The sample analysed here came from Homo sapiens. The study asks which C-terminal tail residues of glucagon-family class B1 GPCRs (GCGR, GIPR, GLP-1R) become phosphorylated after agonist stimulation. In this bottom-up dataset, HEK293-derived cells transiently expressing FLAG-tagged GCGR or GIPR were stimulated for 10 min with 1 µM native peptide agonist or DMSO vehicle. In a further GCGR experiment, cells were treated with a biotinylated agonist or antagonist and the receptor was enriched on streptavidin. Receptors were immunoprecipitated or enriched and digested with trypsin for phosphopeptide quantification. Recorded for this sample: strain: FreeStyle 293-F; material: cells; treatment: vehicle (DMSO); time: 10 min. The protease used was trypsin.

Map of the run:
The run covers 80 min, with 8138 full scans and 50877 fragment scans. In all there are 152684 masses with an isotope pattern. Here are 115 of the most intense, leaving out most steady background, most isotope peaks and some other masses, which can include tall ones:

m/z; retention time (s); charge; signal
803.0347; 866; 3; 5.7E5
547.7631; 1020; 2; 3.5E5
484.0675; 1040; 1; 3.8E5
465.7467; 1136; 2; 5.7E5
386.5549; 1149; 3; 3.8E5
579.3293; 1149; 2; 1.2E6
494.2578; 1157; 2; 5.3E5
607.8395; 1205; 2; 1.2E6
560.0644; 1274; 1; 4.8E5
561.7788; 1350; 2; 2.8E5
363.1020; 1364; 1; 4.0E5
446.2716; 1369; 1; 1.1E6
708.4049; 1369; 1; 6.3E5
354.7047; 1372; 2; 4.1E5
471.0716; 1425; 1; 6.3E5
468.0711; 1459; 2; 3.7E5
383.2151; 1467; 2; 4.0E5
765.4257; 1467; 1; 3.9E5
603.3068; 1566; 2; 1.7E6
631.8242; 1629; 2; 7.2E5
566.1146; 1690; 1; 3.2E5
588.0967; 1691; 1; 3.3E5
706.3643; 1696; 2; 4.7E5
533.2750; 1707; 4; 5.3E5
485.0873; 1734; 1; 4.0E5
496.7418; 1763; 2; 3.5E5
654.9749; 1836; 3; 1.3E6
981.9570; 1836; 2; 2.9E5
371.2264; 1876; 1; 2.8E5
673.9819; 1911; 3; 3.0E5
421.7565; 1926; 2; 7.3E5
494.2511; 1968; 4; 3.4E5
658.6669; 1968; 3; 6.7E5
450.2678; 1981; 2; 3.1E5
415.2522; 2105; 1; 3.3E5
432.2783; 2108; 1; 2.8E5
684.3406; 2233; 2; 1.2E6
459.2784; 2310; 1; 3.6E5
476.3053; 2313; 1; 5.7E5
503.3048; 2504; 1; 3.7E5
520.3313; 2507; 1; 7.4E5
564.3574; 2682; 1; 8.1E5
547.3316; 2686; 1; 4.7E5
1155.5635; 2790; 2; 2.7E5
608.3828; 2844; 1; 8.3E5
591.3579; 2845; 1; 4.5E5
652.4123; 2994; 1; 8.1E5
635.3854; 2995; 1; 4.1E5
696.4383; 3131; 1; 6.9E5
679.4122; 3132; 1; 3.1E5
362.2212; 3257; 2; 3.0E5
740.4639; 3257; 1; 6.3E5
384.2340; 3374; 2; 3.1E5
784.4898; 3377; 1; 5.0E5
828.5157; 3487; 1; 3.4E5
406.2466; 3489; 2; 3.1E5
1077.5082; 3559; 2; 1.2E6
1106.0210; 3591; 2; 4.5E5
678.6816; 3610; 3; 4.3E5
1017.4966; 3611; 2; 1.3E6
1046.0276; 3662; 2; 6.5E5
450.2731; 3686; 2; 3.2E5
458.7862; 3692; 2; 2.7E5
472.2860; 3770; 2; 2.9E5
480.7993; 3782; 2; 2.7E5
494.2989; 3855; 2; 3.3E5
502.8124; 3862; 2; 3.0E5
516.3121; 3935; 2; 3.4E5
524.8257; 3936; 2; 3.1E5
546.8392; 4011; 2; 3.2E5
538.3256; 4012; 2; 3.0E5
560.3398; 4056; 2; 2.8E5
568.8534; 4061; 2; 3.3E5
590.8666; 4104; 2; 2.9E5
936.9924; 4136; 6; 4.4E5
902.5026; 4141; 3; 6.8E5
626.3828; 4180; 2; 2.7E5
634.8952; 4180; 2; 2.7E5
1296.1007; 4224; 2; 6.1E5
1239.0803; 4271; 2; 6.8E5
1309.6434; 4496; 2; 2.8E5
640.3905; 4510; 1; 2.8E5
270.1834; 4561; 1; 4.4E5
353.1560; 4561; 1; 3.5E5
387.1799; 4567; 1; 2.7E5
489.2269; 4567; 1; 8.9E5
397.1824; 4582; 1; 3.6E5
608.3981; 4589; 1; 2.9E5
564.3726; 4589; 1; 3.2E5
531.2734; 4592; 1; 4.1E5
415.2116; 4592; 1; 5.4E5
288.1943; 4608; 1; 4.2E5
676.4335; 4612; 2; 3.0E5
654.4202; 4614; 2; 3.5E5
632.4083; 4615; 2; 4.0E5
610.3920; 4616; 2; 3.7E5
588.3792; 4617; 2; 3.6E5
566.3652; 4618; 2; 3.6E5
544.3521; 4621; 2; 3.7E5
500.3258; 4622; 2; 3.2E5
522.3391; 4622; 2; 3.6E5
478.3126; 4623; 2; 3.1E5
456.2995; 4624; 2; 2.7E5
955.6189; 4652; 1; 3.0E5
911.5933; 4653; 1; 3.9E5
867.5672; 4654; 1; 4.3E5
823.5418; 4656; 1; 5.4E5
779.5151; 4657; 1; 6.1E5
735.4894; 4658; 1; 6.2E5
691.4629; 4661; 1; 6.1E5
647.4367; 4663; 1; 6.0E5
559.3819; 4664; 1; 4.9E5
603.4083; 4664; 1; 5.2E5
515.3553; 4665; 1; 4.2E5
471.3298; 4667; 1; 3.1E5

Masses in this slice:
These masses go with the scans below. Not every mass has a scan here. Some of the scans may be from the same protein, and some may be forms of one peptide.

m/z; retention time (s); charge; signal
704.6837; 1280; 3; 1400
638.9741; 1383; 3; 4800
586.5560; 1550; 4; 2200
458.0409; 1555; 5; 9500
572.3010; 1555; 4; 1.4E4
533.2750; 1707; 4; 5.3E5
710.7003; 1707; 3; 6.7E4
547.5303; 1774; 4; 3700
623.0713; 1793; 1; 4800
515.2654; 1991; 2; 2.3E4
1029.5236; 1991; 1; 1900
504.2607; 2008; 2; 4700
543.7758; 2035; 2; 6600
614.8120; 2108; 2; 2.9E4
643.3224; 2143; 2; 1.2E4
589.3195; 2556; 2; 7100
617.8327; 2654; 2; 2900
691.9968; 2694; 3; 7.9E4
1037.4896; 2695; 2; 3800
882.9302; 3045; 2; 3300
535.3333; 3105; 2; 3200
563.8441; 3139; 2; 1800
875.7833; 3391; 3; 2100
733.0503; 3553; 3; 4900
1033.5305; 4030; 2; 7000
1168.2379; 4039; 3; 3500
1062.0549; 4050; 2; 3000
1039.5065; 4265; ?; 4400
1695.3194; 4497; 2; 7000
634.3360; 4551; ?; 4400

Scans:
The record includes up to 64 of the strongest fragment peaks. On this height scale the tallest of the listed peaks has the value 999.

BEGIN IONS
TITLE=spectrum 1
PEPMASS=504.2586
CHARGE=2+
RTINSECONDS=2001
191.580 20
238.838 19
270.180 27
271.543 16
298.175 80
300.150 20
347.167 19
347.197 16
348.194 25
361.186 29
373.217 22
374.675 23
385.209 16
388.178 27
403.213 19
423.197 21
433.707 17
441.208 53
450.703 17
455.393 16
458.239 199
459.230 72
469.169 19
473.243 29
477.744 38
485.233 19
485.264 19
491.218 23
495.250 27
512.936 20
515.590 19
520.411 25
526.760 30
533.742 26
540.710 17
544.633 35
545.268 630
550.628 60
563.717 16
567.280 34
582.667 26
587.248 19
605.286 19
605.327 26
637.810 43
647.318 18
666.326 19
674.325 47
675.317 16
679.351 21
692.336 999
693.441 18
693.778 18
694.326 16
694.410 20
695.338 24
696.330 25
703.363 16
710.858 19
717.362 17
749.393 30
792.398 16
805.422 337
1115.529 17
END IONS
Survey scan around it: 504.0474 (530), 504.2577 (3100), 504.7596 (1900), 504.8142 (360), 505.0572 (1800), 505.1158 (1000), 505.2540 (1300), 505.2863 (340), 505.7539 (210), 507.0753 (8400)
Proposed peptide: TTIFSPEGR - firm, 99%
Assigned peaks: 298.175 [b3-H2O]; 348.194 [int(IFS)]; 361.186 [y3]; 403.213 [y7^2]; 441.208 [y4-NH3]; 458.239 [y4]; 495.250 [precursor-H2O^2]; 545.268 [y5]; 674.325 [y6-H2O]; 675.317 [y6-NH3]; 692.336 [y6]; 805.422 [y7]

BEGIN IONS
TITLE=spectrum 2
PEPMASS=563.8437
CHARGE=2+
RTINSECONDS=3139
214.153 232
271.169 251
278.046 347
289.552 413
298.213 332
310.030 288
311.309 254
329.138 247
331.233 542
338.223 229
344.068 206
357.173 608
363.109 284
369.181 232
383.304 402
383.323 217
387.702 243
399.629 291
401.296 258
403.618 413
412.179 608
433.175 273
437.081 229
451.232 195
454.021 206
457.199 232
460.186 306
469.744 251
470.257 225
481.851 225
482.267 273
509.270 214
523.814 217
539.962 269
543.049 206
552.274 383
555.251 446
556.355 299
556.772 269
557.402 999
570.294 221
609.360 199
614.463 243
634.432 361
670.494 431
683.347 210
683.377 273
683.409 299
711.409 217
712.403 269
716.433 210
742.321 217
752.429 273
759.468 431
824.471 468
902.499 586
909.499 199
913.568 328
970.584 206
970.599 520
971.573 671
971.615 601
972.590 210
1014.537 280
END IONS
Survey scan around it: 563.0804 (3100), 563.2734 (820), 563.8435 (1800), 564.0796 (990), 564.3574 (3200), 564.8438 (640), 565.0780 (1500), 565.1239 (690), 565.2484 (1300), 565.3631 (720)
Proposed peptide: [Carbamidomethyl]-VGDQILLAIK - fair, 75%; or something unlisted - speculative, 25%
Assigned peaks: 331.233 [y3]; 457.199 [b4]; 552.274 [b5-H2O]; 557.402 [y5]; 570.294 [b5]; 670.494 [y6]; 683.377 [b6]; 913.568 [y8]; 970.599 [y9]

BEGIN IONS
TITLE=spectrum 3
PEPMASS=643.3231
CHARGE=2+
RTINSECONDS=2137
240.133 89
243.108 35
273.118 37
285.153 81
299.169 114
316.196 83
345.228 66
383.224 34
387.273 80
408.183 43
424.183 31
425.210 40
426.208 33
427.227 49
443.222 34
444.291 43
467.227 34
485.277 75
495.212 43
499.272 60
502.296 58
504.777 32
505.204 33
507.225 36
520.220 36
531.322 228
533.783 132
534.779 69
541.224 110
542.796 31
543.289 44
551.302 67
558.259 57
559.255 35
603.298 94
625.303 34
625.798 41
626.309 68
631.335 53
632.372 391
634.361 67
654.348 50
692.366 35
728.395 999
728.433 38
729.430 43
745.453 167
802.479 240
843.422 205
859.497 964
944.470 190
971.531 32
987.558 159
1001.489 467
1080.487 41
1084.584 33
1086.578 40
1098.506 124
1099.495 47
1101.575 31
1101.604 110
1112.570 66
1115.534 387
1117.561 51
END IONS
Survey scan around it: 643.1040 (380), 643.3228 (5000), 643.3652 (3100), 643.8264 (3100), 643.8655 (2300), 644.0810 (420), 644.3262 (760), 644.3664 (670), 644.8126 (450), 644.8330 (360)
Proposed peptide: [Carbamidomethyl]-LNGTDPEDVIR - fair, 80%; or something unlisted - speculative, 20%
Assigned peaks: 273.118 [int(NGT)]; 285.153 [b2]; 387.273 [y3]; 425.210 [b4-H2O]; 443.222 [b4]; 485.277 [y4-NH3]; 502.296 [y4]; 541.224 [b5-NH3]; 558.259 [b5]; 631.335 [y5]; 728.395 [y6]; 843.422 [y7]; 944.470 [y8]; 1001.489 [y9]; 1098.506 [y10-NH3]; 1115.534 [y10]

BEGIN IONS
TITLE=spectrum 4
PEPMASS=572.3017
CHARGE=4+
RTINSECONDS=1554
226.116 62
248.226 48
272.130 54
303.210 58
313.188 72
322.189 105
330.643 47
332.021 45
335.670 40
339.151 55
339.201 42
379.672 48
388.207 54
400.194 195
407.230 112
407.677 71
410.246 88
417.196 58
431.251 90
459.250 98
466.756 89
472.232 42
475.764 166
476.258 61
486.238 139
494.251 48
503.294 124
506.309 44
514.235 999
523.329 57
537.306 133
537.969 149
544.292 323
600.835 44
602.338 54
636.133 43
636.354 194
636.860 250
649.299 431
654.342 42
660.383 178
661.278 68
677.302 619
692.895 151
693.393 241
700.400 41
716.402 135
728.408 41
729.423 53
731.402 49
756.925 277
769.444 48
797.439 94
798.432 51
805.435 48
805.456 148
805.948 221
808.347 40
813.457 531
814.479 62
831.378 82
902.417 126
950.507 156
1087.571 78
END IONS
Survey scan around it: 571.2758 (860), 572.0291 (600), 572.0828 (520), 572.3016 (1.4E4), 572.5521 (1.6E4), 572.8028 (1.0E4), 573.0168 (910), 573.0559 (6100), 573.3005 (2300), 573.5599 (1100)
Proposed peptide: RDQNYPGAIAIHHPNVAEKR - firm, 99%
Assigned peaks: 272.130 [b2]; 303.210 [y2]; 313.188 [int(GAIA)]; 322.189 [int(AIH)]; 330.643 [b5-NH3^2]; 339.151 [b5^2]; 339.201 [int(PGAI)]; 388.207 [int(IHH)]; 400.194 [b3]; 407.230 [y7^2]; 407.677 [b7-NH3^2]; 459.250 [int(AIHH)]; 466.756 [y8-H2O^2]; 475.764 [y8^2]; 503.294 [y4]; 514.235 [b4]; 537.306 [y15^3]; 544.292 [y9^2]; 600.835 [y10^2]; 636.354 [y11^2]; 636.860 [y11^2 isotope]; 677.302 [b5]; 692.895 [y12^2]; 693.393 [y12^2 isotope]; 716.402 [y6]; 728.408 [y13^2]; 756.925 [y14^2]; 805.456 [y15^2]; 813.457 [y7]; 831.378 [b7]; 902.417 [b8]; 950.507 [y8]; 1087.571 [y9]

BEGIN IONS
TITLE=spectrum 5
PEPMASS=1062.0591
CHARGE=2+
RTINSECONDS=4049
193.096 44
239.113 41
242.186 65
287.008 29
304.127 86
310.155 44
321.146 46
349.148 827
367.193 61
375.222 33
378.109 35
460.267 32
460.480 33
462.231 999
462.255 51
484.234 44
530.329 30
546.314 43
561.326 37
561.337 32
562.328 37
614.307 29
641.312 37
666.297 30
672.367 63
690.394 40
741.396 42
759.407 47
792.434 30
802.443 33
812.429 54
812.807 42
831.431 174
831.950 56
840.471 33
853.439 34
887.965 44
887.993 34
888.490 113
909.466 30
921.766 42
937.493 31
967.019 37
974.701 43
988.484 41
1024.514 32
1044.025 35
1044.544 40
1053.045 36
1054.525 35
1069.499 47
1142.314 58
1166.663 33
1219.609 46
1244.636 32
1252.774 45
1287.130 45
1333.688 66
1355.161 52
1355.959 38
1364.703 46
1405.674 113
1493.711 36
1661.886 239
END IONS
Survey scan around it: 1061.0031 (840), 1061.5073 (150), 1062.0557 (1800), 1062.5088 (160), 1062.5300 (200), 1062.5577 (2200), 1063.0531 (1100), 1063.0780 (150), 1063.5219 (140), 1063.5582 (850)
Proposed peptide: [Carbamidomethyl]-YQIPLSADQLFTQSVLDK - tentative, 40%; or something unlisted - tentative, 60%
Assigned peaks: 193.096 [a1]; 349.148 [b2]; 375.222 [y3]; 462.231 [b3]; 561.326 [y5]; 672.367 [b5]; 741.396 [b6-H2O]; 759.407 [b6]; 812.429 [b7-H2O]; 831.431 [y15^2]; 887.993 [y16^2]; 937.493 [y8]; 1053.045 [precursor-H2O^2]; 1333.688 [b11]; 1364.703 [y12]; 1661.886 [y15]

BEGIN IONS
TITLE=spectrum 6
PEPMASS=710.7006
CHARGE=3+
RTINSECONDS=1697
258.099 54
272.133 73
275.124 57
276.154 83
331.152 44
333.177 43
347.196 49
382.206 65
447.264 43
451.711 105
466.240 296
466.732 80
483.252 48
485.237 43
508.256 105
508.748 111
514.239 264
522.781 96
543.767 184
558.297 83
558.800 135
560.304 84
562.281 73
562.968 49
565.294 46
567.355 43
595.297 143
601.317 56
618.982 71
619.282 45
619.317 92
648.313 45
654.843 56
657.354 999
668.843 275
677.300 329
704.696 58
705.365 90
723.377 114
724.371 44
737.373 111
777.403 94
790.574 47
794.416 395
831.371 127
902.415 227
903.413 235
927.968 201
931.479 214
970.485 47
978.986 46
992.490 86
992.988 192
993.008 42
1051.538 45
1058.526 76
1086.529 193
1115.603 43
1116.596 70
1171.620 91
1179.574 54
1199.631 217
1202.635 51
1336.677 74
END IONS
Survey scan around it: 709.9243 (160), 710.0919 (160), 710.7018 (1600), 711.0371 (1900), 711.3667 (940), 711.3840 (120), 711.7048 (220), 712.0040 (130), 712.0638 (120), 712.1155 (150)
Compared with scan 4, this peptide measures about 156.10 Da lighter. Shared peaks include that scan's b2, b4, b5, b7 and b8. Moved by the same mass: scan 4's y4 to 347.196 (y3 here), y6 to 560.304 (y5 here), y7 to 657.354 (y6 here), y8 to 794.416 (y7 here), y9 to 931.479 (y8 here).
Proposed peptide: RDQNYPGAIAIHHPNVAEK - firm, 99%
Assigned peaks: 272.133 [b2]; 275.124 [int(HH)]; 276.154 [y2]; 347.196 [y3]; 382.206 [int(PNVA)]; 451.711 [b8^2]; 466.240 [y8^2]; 508.256 [b9^2]; 514.239 [b4]; 522.781 [y9^2]; 543.767 [b10^2]; 558.297 [y10^2]; 560.304 [y5]; 657.354 [y6]; 668.843 [b12^2]; 677.300 [b5]; 704.696 [precursor-H2O^3]; 737.373 [b13^2]; 777.403 [y7-NH3]; 794.416 [y7]; 831.371 [b7]; 902.415 [b8]; 903.413 [b8 isotope]; 927.968 [b17^2]; 931.479 [y8]; 978.986 [y18-NH3^2]; 992.490 [b18^2]; 992.988 [b18^2 isotope]; 1086.529 [b10]; 1115.603 [y10]; 1171.620 [a11]; 1199.631 [b11]; 1336.677 [b12]

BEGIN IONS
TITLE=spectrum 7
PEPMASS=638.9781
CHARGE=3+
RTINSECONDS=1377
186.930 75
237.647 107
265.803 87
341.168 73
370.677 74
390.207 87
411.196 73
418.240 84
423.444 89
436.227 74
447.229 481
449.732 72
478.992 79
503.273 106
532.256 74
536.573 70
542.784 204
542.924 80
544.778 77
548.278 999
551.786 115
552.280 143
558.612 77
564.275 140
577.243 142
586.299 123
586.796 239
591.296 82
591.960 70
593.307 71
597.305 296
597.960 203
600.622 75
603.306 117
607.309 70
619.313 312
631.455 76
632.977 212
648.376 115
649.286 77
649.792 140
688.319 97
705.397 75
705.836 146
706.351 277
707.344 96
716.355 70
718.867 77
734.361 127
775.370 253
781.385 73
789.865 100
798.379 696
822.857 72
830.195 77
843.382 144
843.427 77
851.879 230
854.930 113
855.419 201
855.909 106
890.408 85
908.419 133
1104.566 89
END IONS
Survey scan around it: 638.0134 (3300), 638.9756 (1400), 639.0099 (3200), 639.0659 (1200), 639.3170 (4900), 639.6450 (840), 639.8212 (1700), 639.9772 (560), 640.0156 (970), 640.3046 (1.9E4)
Proposed peptide: VLGQLHGGP[Oxidation]SSC[Carbamidomethyl]SATGTNR - fair, 70%; or something unlisted - speculative, 30%
Assigned peaks: 390.207 [y3]; 436.227 [int(GQLH)]; 447.229 [y4]; 548.278 [y5]; 577.243 [y11^2]; 619.313 [y6]; 632.977 [precursor-H2O^3]; 648.376 [b6]; 705.397 [b7]; 706.351 [y7]; 851.879 [y17^2]; 908.419 [y18^2]

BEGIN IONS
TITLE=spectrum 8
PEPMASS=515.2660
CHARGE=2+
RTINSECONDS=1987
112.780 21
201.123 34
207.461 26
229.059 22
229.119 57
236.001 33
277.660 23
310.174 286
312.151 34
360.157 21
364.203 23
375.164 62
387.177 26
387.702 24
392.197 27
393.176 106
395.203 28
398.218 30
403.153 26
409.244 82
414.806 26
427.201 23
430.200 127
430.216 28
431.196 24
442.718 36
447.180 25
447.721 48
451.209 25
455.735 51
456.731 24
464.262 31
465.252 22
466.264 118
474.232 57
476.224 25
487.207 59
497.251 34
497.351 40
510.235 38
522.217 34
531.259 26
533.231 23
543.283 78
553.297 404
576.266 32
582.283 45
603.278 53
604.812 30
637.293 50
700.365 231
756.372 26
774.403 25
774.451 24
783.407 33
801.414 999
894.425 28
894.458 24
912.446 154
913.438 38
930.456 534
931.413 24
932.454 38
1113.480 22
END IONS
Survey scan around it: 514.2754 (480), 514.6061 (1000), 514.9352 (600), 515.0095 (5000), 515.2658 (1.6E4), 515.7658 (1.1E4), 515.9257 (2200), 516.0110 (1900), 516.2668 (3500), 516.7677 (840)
Proposed peptide: VETFSGVYK - firm, 99%
Assigned peaks: 201.123 [a2]; 229.119 [b2]; 310.174 [y2]; 312.151 [b3-H2O]; 393.176 [int(TFSG)]; 409.244 [y3]; 456.731 [y8-H2O^2]; 466.264 [y4]; 553.297 [y5]; 603.278 [b6-H2O]; 700.365 [y6]; 783.407 [y7-H2O]; 801.414 [y7]; 912.446 [y8-H2O]; 913.438 [y8-NH3]; 930.456 [y8]

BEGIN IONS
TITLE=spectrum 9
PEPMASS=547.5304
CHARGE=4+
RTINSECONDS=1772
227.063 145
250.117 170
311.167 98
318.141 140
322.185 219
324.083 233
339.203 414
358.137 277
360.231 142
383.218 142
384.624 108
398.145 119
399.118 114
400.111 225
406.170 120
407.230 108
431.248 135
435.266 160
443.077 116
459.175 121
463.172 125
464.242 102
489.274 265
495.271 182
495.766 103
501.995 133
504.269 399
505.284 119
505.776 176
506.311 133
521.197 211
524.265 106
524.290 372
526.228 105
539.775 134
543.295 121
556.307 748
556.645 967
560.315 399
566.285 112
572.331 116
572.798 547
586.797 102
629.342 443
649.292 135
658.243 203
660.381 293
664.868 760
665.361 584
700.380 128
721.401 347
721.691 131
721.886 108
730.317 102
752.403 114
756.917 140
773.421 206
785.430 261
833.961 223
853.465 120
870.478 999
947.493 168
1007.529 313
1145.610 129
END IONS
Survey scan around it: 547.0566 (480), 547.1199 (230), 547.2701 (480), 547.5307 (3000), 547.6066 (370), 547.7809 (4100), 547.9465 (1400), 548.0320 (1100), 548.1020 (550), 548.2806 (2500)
Proposed peptide: DQNYPGAIAIHHPNVAEK[Carbamidomethyl]R - tentative, 60%; or DQNYPGAIAIHHPNVAE[Carbamidomethyl]KR - speculative, 15%; or something unlisted - speculative, 25%
The doubt is over which residue is modified.
Assigned peaks (top candidate): 227.063 [b2-NH3]; 311.167 [int(PNV)]; 318.141 [int(YPG)]; 322.185 [int(AIH)]; 339.203 [int(PGAI)]; 358.137 [b3]; 360.231 [y2]; 406.170 [int(QNY)]; 435.266 [int(IAIH)]; 489.274 [y3]; 495.271 [y8-H2O^2]; 504.269 [y8^2]; 521.197 [b4]; 556.307 [y15^3]; 556.645 [y15^3 isotope]; 560.315 [y4]; 572.798 [y9^2]; 629.342 [y10^2]; 658.243 [b6-NH3]; 664.868 [y11^2]; 721.401 [y12^2]; 756.917 [y13^2]; 773.421 [y6]; 785.430 [y14^2]; 833.961 [y15^2]; 870.478 [y7]; 1007.529 [y8]

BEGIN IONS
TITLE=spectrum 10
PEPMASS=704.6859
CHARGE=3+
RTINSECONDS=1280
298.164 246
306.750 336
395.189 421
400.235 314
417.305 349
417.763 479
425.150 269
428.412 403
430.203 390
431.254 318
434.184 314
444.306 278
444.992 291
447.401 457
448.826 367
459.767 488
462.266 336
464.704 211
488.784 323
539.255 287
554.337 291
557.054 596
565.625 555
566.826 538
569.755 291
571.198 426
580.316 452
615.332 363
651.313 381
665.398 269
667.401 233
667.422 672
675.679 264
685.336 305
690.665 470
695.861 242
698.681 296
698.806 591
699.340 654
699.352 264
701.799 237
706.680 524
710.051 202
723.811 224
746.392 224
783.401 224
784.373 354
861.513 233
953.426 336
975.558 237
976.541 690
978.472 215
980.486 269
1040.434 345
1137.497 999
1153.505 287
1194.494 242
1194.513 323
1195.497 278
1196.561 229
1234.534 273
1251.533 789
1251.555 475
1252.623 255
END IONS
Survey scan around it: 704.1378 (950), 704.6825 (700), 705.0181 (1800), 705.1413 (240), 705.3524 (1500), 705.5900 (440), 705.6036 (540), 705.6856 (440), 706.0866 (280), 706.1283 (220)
Proposed peptide: RVLGQLH[Carbamidomethyl]GGPSSC[Carbamidomethyl]SATGTNR - tentative, 40%; or something unlisted - tentative, 60%
Assigned peaks: 430.203 [y4-NH3]; 431.254 [b7^2]; 459.767 [b8^2]; 554.337 [b5]; 580.316 [b11^2]; 615.332 [b12-NH3^2]; 667.422 [b6]; 698.681 [precursor-H2O^3]; 861.513 [b7]; 953.426 [y9]; 975.558 [b9]; 978.472 [y19^2]; 1040.434 [y10]; 1137.497 [y11]; 1194.513 [y12]; 1234.534 [y13-NH3]; 1251.533 [y13]

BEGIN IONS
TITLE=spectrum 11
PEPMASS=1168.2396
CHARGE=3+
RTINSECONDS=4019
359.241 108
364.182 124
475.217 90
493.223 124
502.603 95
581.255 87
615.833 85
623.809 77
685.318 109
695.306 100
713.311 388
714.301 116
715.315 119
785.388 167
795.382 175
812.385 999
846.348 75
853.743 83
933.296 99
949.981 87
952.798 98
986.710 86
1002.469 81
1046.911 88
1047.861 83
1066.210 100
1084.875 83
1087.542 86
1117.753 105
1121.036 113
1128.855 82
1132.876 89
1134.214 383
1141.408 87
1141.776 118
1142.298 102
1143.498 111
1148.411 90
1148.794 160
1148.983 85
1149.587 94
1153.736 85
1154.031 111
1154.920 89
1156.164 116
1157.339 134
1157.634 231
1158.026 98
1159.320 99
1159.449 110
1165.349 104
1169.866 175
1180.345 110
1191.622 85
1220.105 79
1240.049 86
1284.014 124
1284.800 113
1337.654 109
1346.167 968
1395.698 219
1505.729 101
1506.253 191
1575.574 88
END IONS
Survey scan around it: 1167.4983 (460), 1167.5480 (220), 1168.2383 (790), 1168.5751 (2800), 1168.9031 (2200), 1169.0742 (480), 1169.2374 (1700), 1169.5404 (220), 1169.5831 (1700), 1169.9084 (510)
Proposed peptide: SYIEGYVPSQADVAVFE[Carbamidomethyl]AVSSPPPADLC[Carbamidomethyl]HALR - speculative, 15%; or SYIEGYVPSQAD[Carbamidomethyl]VAVFEAVSSPPPADLC[Carbamidomethyl]HALR - speculative, 10%; or SYIEGYVPSQADVAVFEAVSSPPPADLC[Carbamidomethyl]H[Carbamidomethyl]ALR - speculative, 5%; or something unlisted - fair, 70%
The doubt is over which residue is modified.
Assigned peaks (top candidate): 359.241 [y3]; 364.182 [b3]; 475.217 [b4-H2O]; 493.223 [b4]; 685.318 [a6]; 695.306 [b6-H2O]; 713.311 [b6]; 812.385 [b7]; 1084.875 [y30^3]; 1149.587 [y10]; 1337.654 [y25-NH3^2]; 1346.167 [y25^2]; 1395.698 [y26^2]; 1505.729 [y28^2]

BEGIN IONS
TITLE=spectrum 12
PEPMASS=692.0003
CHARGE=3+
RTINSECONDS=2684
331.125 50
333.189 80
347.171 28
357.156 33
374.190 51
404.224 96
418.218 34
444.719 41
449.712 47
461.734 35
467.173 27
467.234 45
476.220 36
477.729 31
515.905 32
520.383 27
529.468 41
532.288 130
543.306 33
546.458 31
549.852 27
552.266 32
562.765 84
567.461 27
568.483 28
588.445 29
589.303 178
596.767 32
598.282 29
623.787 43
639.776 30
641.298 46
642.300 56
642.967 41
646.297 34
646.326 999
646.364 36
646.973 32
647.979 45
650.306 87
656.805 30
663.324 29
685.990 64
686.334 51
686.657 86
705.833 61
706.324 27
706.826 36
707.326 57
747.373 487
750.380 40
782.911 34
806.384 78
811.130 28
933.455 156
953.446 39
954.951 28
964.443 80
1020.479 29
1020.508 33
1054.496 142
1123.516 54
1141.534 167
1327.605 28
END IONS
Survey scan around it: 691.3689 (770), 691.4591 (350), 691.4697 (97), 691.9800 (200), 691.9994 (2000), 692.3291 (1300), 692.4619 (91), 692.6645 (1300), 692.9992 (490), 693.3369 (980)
Proposed peptide: SDQYGRVFTSWTGGGAAASR - firm, 99%
Assigned peaks: 331.125 [b3]; 333.189 [y3]; 374.190 [y9^2]; 404.224 [y4]; 467.234 [y10^2]; 532.288 [y6]; 552.266 [y12-H2O^2]; 589.303 [y7]; 646.326 [y8]; 685.990 [precursor-H2O^3]; 705.833 [b12-H2O^2]; 706.324 [b12-NH3^2]; 706.826 [b12-NH3^2 isotope]; 707.326 [b12-NH3^2 2nd isotope]; 747.373 [y9]; 806.384 [b7]; 933.455 [y10]; 953.446 [b8]; 1020.479 [y11]; 1054.496 [b9]; 1123.516 [b10-H2O]; 1141.534 [b10]; 1327.605 [b11]

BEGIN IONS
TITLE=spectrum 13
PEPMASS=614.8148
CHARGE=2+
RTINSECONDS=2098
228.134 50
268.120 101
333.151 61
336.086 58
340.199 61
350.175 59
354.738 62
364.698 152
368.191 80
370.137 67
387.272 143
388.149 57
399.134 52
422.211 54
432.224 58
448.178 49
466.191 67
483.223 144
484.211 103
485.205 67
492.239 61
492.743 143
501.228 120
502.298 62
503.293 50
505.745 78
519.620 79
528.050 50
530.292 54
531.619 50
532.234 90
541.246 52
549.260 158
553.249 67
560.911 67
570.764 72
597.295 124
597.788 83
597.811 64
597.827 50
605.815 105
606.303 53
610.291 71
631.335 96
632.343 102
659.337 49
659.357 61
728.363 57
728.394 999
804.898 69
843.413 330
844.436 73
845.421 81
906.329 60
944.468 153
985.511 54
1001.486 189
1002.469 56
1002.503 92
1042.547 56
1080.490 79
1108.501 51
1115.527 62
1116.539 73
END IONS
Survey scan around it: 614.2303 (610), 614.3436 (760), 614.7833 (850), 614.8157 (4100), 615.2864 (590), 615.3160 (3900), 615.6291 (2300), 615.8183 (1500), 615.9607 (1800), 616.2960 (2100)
Proposed peptide: LNGTDPEDVIR - firm, 99%
Assigned peaks: 228.134 [b2]; 364.698 [y6^2]; 368.191 [b4-H2O]; 387.272 [y3]; 422.211 [y7^2]; 483.223 [b5-H2O]; 484.211 [b5-NH3]; 492.239 [y9-H2O^2]; 492.743 [y9-NH3^2]; 501.228 [b5]; 502.298 [y4]; 549.260 [y10-H2O^2]; 605.815 [precursor-H2O^2]; 606.303 [precursor-NH3^2]; 631.335 [y5]; 728.394 [y6]; 843.413 [y7]; 944.468 [y8]; 1001.486 [y9]; 1115.527 [y10]; 1116.539 [y10 isotope]

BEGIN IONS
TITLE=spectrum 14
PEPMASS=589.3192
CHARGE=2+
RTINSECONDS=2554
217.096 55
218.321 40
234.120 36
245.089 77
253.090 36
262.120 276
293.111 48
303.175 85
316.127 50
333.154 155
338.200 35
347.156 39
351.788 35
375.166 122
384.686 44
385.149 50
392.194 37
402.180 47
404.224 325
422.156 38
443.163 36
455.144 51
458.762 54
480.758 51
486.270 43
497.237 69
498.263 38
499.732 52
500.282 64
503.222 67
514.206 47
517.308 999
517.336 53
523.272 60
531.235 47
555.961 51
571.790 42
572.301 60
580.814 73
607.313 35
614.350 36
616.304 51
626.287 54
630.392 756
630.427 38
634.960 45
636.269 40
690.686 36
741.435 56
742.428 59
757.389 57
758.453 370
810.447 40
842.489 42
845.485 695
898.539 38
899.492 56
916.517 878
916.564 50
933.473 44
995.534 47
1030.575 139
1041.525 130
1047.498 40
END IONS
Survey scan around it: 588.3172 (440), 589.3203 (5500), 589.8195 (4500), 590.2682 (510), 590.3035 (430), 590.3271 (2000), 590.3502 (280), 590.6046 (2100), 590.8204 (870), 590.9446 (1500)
Proposed peptide: FNASQLITQR - firm, 99%
Assigned peaks: 234.120 [a2]; 245.089 [b2-NH3]; 262.120 [b2]; 303.175 [y2]; 316.127 [b3-NH3]; 333.154 [b3]; 402.180 [b4-H2O]; 404.224 [y3]; 458.762 [y8^2]; 500.282 [y4-NH3]; 517.308 [y4]; 580.814 [precursor-NH3^2]; 630.392 [y5]; 741.435 [y6-NH3]; 757.389 [b7-NH3]; 758.453 [y6]; 845.485 [y7]; 899.492 [y8-NH3]; 916.517 [y8]; 1030.575 [y9]

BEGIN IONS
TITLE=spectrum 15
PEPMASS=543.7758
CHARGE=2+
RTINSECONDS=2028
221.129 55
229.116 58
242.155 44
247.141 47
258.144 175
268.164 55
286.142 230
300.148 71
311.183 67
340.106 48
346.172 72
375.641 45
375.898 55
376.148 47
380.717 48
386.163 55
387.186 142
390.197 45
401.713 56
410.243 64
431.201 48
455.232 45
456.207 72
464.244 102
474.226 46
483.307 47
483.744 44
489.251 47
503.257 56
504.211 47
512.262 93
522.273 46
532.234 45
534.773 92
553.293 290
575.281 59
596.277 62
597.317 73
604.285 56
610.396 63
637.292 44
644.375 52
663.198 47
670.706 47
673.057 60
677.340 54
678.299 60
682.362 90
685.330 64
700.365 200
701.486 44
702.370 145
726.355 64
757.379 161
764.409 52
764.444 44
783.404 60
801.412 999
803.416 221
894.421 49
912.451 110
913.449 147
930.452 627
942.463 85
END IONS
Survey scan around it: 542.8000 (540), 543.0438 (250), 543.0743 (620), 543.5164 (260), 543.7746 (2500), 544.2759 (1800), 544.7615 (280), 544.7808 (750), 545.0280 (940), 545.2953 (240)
Compared with scan 8, this peptide measures about 57.02 Da heavier. Shared peaks include scan 8's y5, y6, y7 and y8. Moved by the same mass: that scan's b2 to 286.142.
Proposed peptide: [Carbamidomethyl]-VETFSGVYK - good, 85%; or something unlisted - speculative, 15%
Assigned peaks: 258.144 [a2]; 286.142 [b2]; 387.186 [b3]; 534.773 [precursor-H2O^2]; 553.293 [y5]; 678.299 [b6]; 682.362 [y6-H2O]; 700.365 [y6]; 783.404 [y7-H2O]; 801.412 [y7]; 912.451 [y8-H2O]; 930.452 [y8]

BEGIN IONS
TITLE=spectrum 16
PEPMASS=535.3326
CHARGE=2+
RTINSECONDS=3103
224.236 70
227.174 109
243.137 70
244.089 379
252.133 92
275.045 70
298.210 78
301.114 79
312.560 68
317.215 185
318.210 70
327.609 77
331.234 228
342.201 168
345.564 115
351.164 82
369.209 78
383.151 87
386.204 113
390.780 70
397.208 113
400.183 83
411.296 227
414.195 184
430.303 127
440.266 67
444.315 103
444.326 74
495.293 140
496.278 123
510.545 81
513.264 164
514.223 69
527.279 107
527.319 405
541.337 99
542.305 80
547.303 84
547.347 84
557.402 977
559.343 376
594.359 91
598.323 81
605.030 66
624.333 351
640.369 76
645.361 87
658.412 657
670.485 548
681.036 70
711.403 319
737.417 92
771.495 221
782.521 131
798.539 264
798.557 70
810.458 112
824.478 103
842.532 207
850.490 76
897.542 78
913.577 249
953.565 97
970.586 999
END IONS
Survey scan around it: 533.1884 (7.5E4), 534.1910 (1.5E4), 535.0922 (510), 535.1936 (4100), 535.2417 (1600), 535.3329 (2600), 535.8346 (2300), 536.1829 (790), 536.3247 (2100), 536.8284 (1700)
Proposed peptide: VGDQILLAIK - firm, 99%
Assigned peaks: 298.210 [int(LLA)]; 301.114 [int(GDQ)]; 331.234 [y3]; 383.151 [b4-NH3]; 400.183 [b4]; 411.296 [int(ILLA)]; 414.195 [int(GDQI)]; 444.315 [y4]; 513.264 [b5]; 557.402 [y5]; 670.485 [y6]; 798.539 [y7]; 810.458 [b8]; 913.577 [y8]; 953.565 [y9-NH3]; 970.586 [y9]

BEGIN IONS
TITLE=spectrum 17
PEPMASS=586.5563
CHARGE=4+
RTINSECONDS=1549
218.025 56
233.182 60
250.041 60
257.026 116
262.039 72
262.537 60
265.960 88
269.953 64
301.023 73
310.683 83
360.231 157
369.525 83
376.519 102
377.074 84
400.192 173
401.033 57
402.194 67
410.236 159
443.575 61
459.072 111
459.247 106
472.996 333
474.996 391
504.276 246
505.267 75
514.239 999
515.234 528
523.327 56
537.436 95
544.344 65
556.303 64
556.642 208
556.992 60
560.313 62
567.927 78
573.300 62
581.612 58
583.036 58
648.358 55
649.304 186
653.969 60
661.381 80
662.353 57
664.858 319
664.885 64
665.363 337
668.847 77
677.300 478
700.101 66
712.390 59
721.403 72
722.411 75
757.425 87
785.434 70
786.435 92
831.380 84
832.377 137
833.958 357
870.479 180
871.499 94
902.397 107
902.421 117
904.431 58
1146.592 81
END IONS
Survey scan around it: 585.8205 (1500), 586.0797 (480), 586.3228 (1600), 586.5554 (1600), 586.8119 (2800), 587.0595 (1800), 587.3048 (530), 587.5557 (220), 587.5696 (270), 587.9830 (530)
Relative to scan 4, this peptide measures about 57.02 Da heavier. Recurring here: that scan's b3, b4, b5, b7 and b8. Moved by the same mass, divided by the ion's charge: scan 4's y2 to 360.231, y4 to 560.313, y7 to 870.479, y8^2 to 504.276, y11^2 to 664.858.
Proposed peptide: RDQNYPGAIAIHHPNVAEK[Carbamidomethyl]R - tentative, 60%; or RDQNYPGAIAIHHPNVAE[Carbamidomethyl]KR - speculative, 15%; or something unlisted - speculative, 25%
The doubt is over which residue is modified.
Assigned peaks (top candidate): 360.231 [y2]; 400.192 [b3]; 410.236 [int(PGAIA)]; 443.575 [y11^3]; 459.247 [int(AIHH)]; 504.276 [y8^2]; 514.239 [b4]; 523.327 [int(PGAIAI)]; 556.303 [y15^3]; 560.313 [y4]; 649.304 [a5]; 664.858 [y11^2]; 665.363 [y11^2 isotope]; 668.847 [b12^2]; 677.300 [b5]; 712.390 [y12-H2O^2]; 721.403 [y12^2]; 785.434 [y14^2]; 831.380 [b7]; 833.958 [y15^2]; 870.479 [y7]; 902.421 [b8]

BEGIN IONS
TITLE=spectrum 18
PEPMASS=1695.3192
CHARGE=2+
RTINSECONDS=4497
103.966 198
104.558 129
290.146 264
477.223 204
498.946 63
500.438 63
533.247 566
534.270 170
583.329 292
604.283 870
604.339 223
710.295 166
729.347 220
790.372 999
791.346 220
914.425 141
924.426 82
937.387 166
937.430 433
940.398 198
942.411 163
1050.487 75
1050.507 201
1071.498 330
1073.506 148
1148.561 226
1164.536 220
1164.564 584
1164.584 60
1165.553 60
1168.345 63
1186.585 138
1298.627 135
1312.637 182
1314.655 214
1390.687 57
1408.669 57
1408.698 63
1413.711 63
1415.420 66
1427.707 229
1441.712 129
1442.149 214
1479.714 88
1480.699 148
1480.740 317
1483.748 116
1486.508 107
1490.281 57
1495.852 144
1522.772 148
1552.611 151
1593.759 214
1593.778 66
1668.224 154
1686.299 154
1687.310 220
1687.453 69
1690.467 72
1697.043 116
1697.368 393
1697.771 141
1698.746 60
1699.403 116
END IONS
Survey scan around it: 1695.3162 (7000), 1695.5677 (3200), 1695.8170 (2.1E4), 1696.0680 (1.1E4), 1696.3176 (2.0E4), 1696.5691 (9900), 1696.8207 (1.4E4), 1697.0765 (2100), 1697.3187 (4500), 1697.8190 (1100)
Proposed peptide: ATYATSDFTLLELNNAANPAFNLFWAGWDR - good, 90%
Assigned peaks: 290.146 [y2]; 533.247 [y4]; 604.283 [y5]; 710.295 [b7]; 937.430 [y7]; 940.398 [b9-H2O]; 1050.507 [y8]; 1071.498 [b10]; 1164.564 [y9]; 1408.698 [b13-H2O]; 1479.714 [y12]; 1593.759 [y13]; 1686.299 [precursor-H2O^2]

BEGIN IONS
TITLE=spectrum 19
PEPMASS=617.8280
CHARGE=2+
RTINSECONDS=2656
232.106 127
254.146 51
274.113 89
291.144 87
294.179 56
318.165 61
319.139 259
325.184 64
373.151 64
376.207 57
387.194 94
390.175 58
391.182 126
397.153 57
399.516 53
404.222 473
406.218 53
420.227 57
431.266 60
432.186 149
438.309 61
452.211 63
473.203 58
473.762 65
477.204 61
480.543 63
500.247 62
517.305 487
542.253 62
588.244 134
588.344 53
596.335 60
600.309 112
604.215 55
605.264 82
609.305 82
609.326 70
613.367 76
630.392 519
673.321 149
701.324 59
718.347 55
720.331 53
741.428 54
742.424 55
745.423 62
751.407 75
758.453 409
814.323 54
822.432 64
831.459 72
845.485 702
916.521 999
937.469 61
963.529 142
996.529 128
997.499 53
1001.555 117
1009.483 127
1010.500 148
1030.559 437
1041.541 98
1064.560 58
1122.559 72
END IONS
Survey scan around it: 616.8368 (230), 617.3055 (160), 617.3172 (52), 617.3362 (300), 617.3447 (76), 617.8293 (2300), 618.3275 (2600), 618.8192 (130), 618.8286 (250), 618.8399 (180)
Relative to scan 14, this peptide measures about 57.02 Da heavier. Shared peaks include scan 14's y3, y4, y5, y6, y7, y8 and y9. Moved by the same mass: that scan's b2 to 319.139, b3 to 390.175.
Proposed peptide: [Carbamidomethyl]-FNASQLITQR - fair, 80%; or something unlisted - speculative, 20%
Assigned peaks: 291.144 [a2]; 319.139 [b2]; 373.151 [b3-NH3]; 387.194 [y3-NH3]; 390.175 [b3]; 404.222 [y3]; 477.204 [b4]; 517.305 [y4]; 588.244 [b5-NH3]; 605.264 [b5]; 613.367 [y5-NH3]; 630.392 [y5]; 701.324 [b6-NH3]; 718.347 [b6]; 741.428 [y6-NH3]; 758.453 [y6]; 845.485 [y7]; 916.521 [y8]; 1030.559 [y9]

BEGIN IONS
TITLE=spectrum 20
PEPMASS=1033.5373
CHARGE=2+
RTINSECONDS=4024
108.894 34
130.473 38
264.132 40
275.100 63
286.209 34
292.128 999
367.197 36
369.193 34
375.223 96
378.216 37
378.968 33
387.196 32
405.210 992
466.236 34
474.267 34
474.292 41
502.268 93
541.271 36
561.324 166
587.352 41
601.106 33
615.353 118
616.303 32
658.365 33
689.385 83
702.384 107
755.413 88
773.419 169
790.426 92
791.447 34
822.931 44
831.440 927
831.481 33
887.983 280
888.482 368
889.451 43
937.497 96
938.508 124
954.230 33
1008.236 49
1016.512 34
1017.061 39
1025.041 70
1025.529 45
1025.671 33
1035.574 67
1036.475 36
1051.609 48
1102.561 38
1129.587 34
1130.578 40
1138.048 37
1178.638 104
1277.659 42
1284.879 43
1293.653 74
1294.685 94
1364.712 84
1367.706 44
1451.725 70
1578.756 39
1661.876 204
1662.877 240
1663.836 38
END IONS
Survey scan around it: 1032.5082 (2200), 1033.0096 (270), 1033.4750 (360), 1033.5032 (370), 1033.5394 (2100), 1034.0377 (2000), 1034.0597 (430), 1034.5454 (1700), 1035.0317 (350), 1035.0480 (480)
Proposed peptide: YQIPLSADQLFTQSVLDK - firm, 99%
Assigned peaks: 264.132 [a2]; 275.100 [b2-NH3]; 292.128 [b2]; 375.223 [y3]; 387.196 [b3-H2O]; 405.210 [b3]; 474.267 [a4]; 474.292 [y4]; 502.268 [b4]; 561.324 [y5]; 587.352 [a5]; 615.353 [b5]; 689.385 [y6]; 702.384 [b6]; 755.413 [b7-H2O]; 773.419 [b7]; 790.426 [y7]; 822.931 [y15-NH3^2]; 831.440 [y15^2]; 887.983 [y16^2]; 888.482 [y16^2 isotope]; 937.497 [y8]; 1016.512 [b9]; 1025.041 [precursor-NH3^2]; 1129.587 [b10]; 1178.638 [y10]; 1293.653 [y11]; 1364.712 [y12]; 1451.725 [y13]; 1661.876 [y15]; 1662.877 [y15 isotope]

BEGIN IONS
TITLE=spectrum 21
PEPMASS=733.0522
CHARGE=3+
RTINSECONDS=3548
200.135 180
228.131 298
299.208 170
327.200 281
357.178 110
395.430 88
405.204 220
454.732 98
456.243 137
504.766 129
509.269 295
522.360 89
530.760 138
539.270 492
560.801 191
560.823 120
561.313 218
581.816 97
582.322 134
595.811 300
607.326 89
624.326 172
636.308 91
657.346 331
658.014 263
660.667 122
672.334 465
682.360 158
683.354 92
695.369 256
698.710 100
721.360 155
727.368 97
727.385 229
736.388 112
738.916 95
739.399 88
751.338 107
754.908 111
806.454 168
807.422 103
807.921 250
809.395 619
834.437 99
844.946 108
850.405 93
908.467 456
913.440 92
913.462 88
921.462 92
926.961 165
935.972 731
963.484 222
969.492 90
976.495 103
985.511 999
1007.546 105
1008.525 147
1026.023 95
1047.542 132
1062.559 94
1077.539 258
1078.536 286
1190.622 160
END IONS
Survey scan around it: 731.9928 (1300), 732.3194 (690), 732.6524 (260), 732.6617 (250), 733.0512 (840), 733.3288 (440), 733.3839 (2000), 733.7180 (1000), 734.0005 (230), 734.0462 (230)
Proposed peptide: NLVEQHIQDIVVHYTFNK - firm, 99%
Assigned peaks: 200.135 [a2]; 228.131 [b2]; 299.208 [a3]; 327.200 [b3]; 357.178 [int(VEQ)]; 405.204 [y6^2]; 454.732 [y7^2]; 456.243 [b4]; 509.269 [y4]; 530.760 [b9-NH3^2]; 539.270 [b9^2]; 560.801 [y9^2]; 595.811 [b10^2]; 657.346 [y16^3]; 672.334 [y5]; 682.360 [y11^2]; 721.360 [b6]; 727.368 [precursor-NH3^3]; 754.908 [b13-NH3^2]; 806.454 [a7]; 807.422 [y13^2]; 809.395 [y6]; 834.437 [b7]; 844.946 [b14^2]; 908.467 [y7]; 926.961 [y15-H2O^2]; 935.972 [y15^2]; 976.495 [y16-H2O^2]; 985.511 [y16^2]; 1007.546 [y8]; 1026.023 [b17^2]; 1077.539 [b9]; 1078.536 [b9 isotope]; 1190.622 [b10]

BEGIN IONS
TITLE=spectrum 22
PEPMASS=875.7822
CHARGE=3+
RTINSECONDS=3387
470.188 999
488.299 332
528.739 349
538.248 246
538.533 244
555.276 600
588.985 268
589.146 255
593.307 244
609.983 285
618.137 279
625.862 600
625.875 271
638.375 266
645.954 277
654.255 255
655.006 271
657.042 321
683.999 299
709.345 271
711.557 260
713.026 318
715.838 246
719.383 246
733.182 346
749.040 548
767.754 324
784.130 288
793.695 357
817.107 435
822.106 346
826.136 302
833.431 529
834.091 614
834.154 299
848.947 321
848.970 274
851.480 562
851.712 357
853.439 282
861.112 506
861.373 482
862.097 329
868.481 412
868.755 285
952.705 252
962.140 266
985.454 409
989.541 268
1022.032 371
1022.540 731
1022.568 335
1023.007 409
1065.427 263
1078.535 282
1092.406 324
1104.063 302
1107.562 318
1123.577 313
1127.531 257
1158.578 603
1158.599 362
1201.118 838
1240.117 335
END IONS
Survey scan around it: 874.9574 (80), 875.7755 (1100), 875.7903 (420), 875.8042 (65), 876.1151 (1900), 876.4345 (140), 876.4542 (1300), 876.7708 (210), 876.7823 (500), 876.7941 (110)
Proposed peptide: [Carbamidomethyl]-APDELHYTYLDTFGRPVIVAYK - speculative, 35%; or something unlisted - fair, 65%
Assigned peaks: 470.188 [b4]; 625.862 [y11^2]; 1022.032 [y17^2]; 1022.540 [y17^2 isotope]; 1158.578 [b20^2]; 1240.117 [b21^2]

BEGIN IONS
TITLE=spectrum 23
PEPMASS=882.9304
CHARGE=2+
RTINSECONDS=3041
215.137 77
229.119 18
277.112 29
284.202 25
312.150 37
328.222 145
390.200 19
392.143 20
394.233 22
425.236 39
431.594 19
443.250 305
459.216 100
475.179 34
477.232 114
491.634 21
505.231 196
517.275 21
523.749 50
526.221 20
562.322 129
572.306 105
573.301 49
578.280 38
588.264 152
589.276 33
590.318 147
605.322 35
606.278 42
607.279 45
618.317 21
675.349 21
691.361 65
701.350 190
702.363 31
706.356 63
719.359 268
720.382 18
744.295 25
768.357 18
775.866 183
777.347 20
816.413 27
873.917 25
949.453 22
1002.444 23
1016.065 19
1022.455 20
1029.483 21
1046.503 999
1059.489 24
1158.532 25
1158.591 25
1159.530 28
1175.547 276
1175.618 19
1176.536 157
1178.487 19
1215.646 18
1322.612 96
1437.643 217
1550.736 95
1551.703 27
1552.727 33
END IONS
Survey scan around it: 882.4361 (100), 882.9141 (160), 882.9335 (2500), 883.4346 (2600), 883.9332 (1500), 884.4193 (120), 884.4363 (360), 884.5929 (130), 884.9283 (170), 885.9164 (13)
Proposed peptide: TIIDFEPNETTDLEK - firm, 99%
Assigned peaks: 215.137 [b2]; 229.119 [int(ID)]; 328.222 [b3]; 392.143 [int(DFE)]; 425.236 [b4-H2O]; 443.250 [b4]; 505.231 [int(IDFE)]; 523.749 [y9^2]; 562.322 [a5]; 572.306 [b5-H2O]; 588.264 [y10^2]; 590.318 [b5]; 605.322 [y5]; 691.361 [a6]; 701.350 [b6-H2O]; 706.356 [y6]; 719.359 [b6]; 775.866 [y13^2]; 816.413 [b7]; 873.917 [precursor-H2O^2]; 949.453 [y8]; 1029.483 [y9-NH3]; 1046.503 [y9]; 1059.489 [b9]; 1158.532 [y10-NH3]; 1159.530 [y10-NH3 isotope]; 1175.547 [y10]; 1322.612 [y11]; 1437.643 [y12]; 1550.736 [y13]

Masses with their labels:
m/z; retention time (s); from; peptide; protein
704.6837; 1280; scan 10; RVLGQLH[Carbamidomethyl]GGPSSC[Carbamidomethyl]SATGTNR (only a guess); Protease 1 (P15636) of Achromobacter lyticus, a contaminant, if the peptide is right
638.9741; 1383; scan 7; VLGQLHGGP[Oxidation]SSC[Carbamidomethyl]SATGTNR (uncertain); Protease 1 (P15636) of Achromobacter lyticus, a contaminant, if the peptide is right
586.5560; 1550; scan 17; RDQNYPGAIAIHHPNVAEK[Carbamidomethyl]R (uncertain); Protease 1 (P15636) of Achromobacter lyticus, a contaminant, if the peptide is right
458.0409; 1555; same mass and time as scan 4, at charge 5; RDQNYPGAIAIHHPNVAEKR; Protease 1 (P15636) of Achromobacter lyticus, a contaminant
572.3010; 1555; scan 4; RDQNYPGAIAIHHPNVAEKR; Protease 1 (P15636) of Achromobacter lyticus, a contaminant
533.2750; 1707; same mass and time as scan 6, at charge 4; RDQNYPGAIAIHHPNVAEK; Protease 1 (P15636) of Achromobacter lyticus, a contaminant
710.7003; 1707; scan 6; RDQNYPGAIAIHHPNVAEK; Protease 1 (P15636) of Achromobacter lyticus, a contaminant
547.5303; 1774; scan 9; DQNYPGAIAIHHPNVAEK[Carbamidomethyl]R (uncertain); Protease 1 (P15636) of Achromobacter lyticus, a contaminant, if the peptide is right
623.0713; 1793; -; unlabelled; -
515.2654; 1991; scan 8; VETFSGVYK; RPS7
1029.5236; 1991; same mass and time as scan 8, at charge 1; VETFSGVYK; RPS7
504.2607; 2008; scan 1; TTIFSPEGR; PSMA4
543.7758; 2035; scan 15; [Carbamidomethyl]-VETFSGVYK; RPS7
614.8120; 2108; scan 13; LNGTDPEDVIR; MYL12A (or a close relative)
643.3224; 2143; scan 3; [Carbamidomethyl]-LNGTDPEDVIR (uncertain); MYL12A (or a close relative), if the peptide is right
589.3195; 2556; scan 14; FNASQLITQR; PHB2
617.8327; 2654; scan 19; [Carbamidomethyl]-FNASQLITQR (uncertain); PHB2, if the peptide is right
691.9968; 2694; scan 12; SDQYGRVFTSWTGGGAAASR; Protease 1 (P15636) of Achromobacter lyticus, a contaminant
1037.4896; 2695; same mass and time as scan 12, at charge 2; SDQYGRVFTSWTGGGAAASR; Protease 1 (P15636) of Achromobacter lyticus, a contaminant
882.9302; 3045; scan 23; TIIDFEPNETTDLEK; HELZ
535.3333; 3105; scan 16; VGDQILLAIK; MRPL14
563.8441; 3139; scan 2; [Carbamidomethyl]-VGDQILLAIK (uncertain); MRPL14, if the peptide is right
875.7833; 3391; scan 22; [Carbamidomethyl]-APDELHYTYLDTFGRPVIVAYK (only a guess); RPN1, if the peptide is right
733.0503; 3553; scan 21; NLVEQHIQDIVVHYTFNK; RPN1
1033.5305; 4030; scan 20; YQIPLSADQLFTQSVLDK; HELZ
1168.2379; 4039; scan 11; SYIEGYVPSQADVAVFE[Carbamidomethyl]AVSSPPPADLC[Carbamidomethyl]HALR (only a guess); EEF1B2, if the peptide is right
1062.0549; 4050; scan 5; [Carbamidomethyl]-YQIPLSADQLFTQSVLDK (only a guess); HELZ, if the peptide is right
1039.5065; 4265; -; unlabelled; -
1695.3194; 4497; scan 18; ATYATSDFTLLELNNAANPAFNLFWAGWDR; Protease 1 (P15636) of Achromobacter lyticus, a contaminant
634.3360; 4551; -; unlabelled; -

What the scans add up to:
- Scans 4, 6, 12 and 18: 4 peptides of Protease 1 (P15636, Achromobacter lyticus), a common contaminant. These scans cover residues 312-361 and 429-448 of its 653 residues. Scans 7, 9, 10 and 17 may belong here too.
- Scans 20 and 23: 2 peptides of Probable helicase with zinc finger domain (HELZ, P42694). These scans cover residues 412-426 and 432-449 of its 1942 residues. Scan 5 may belong here too.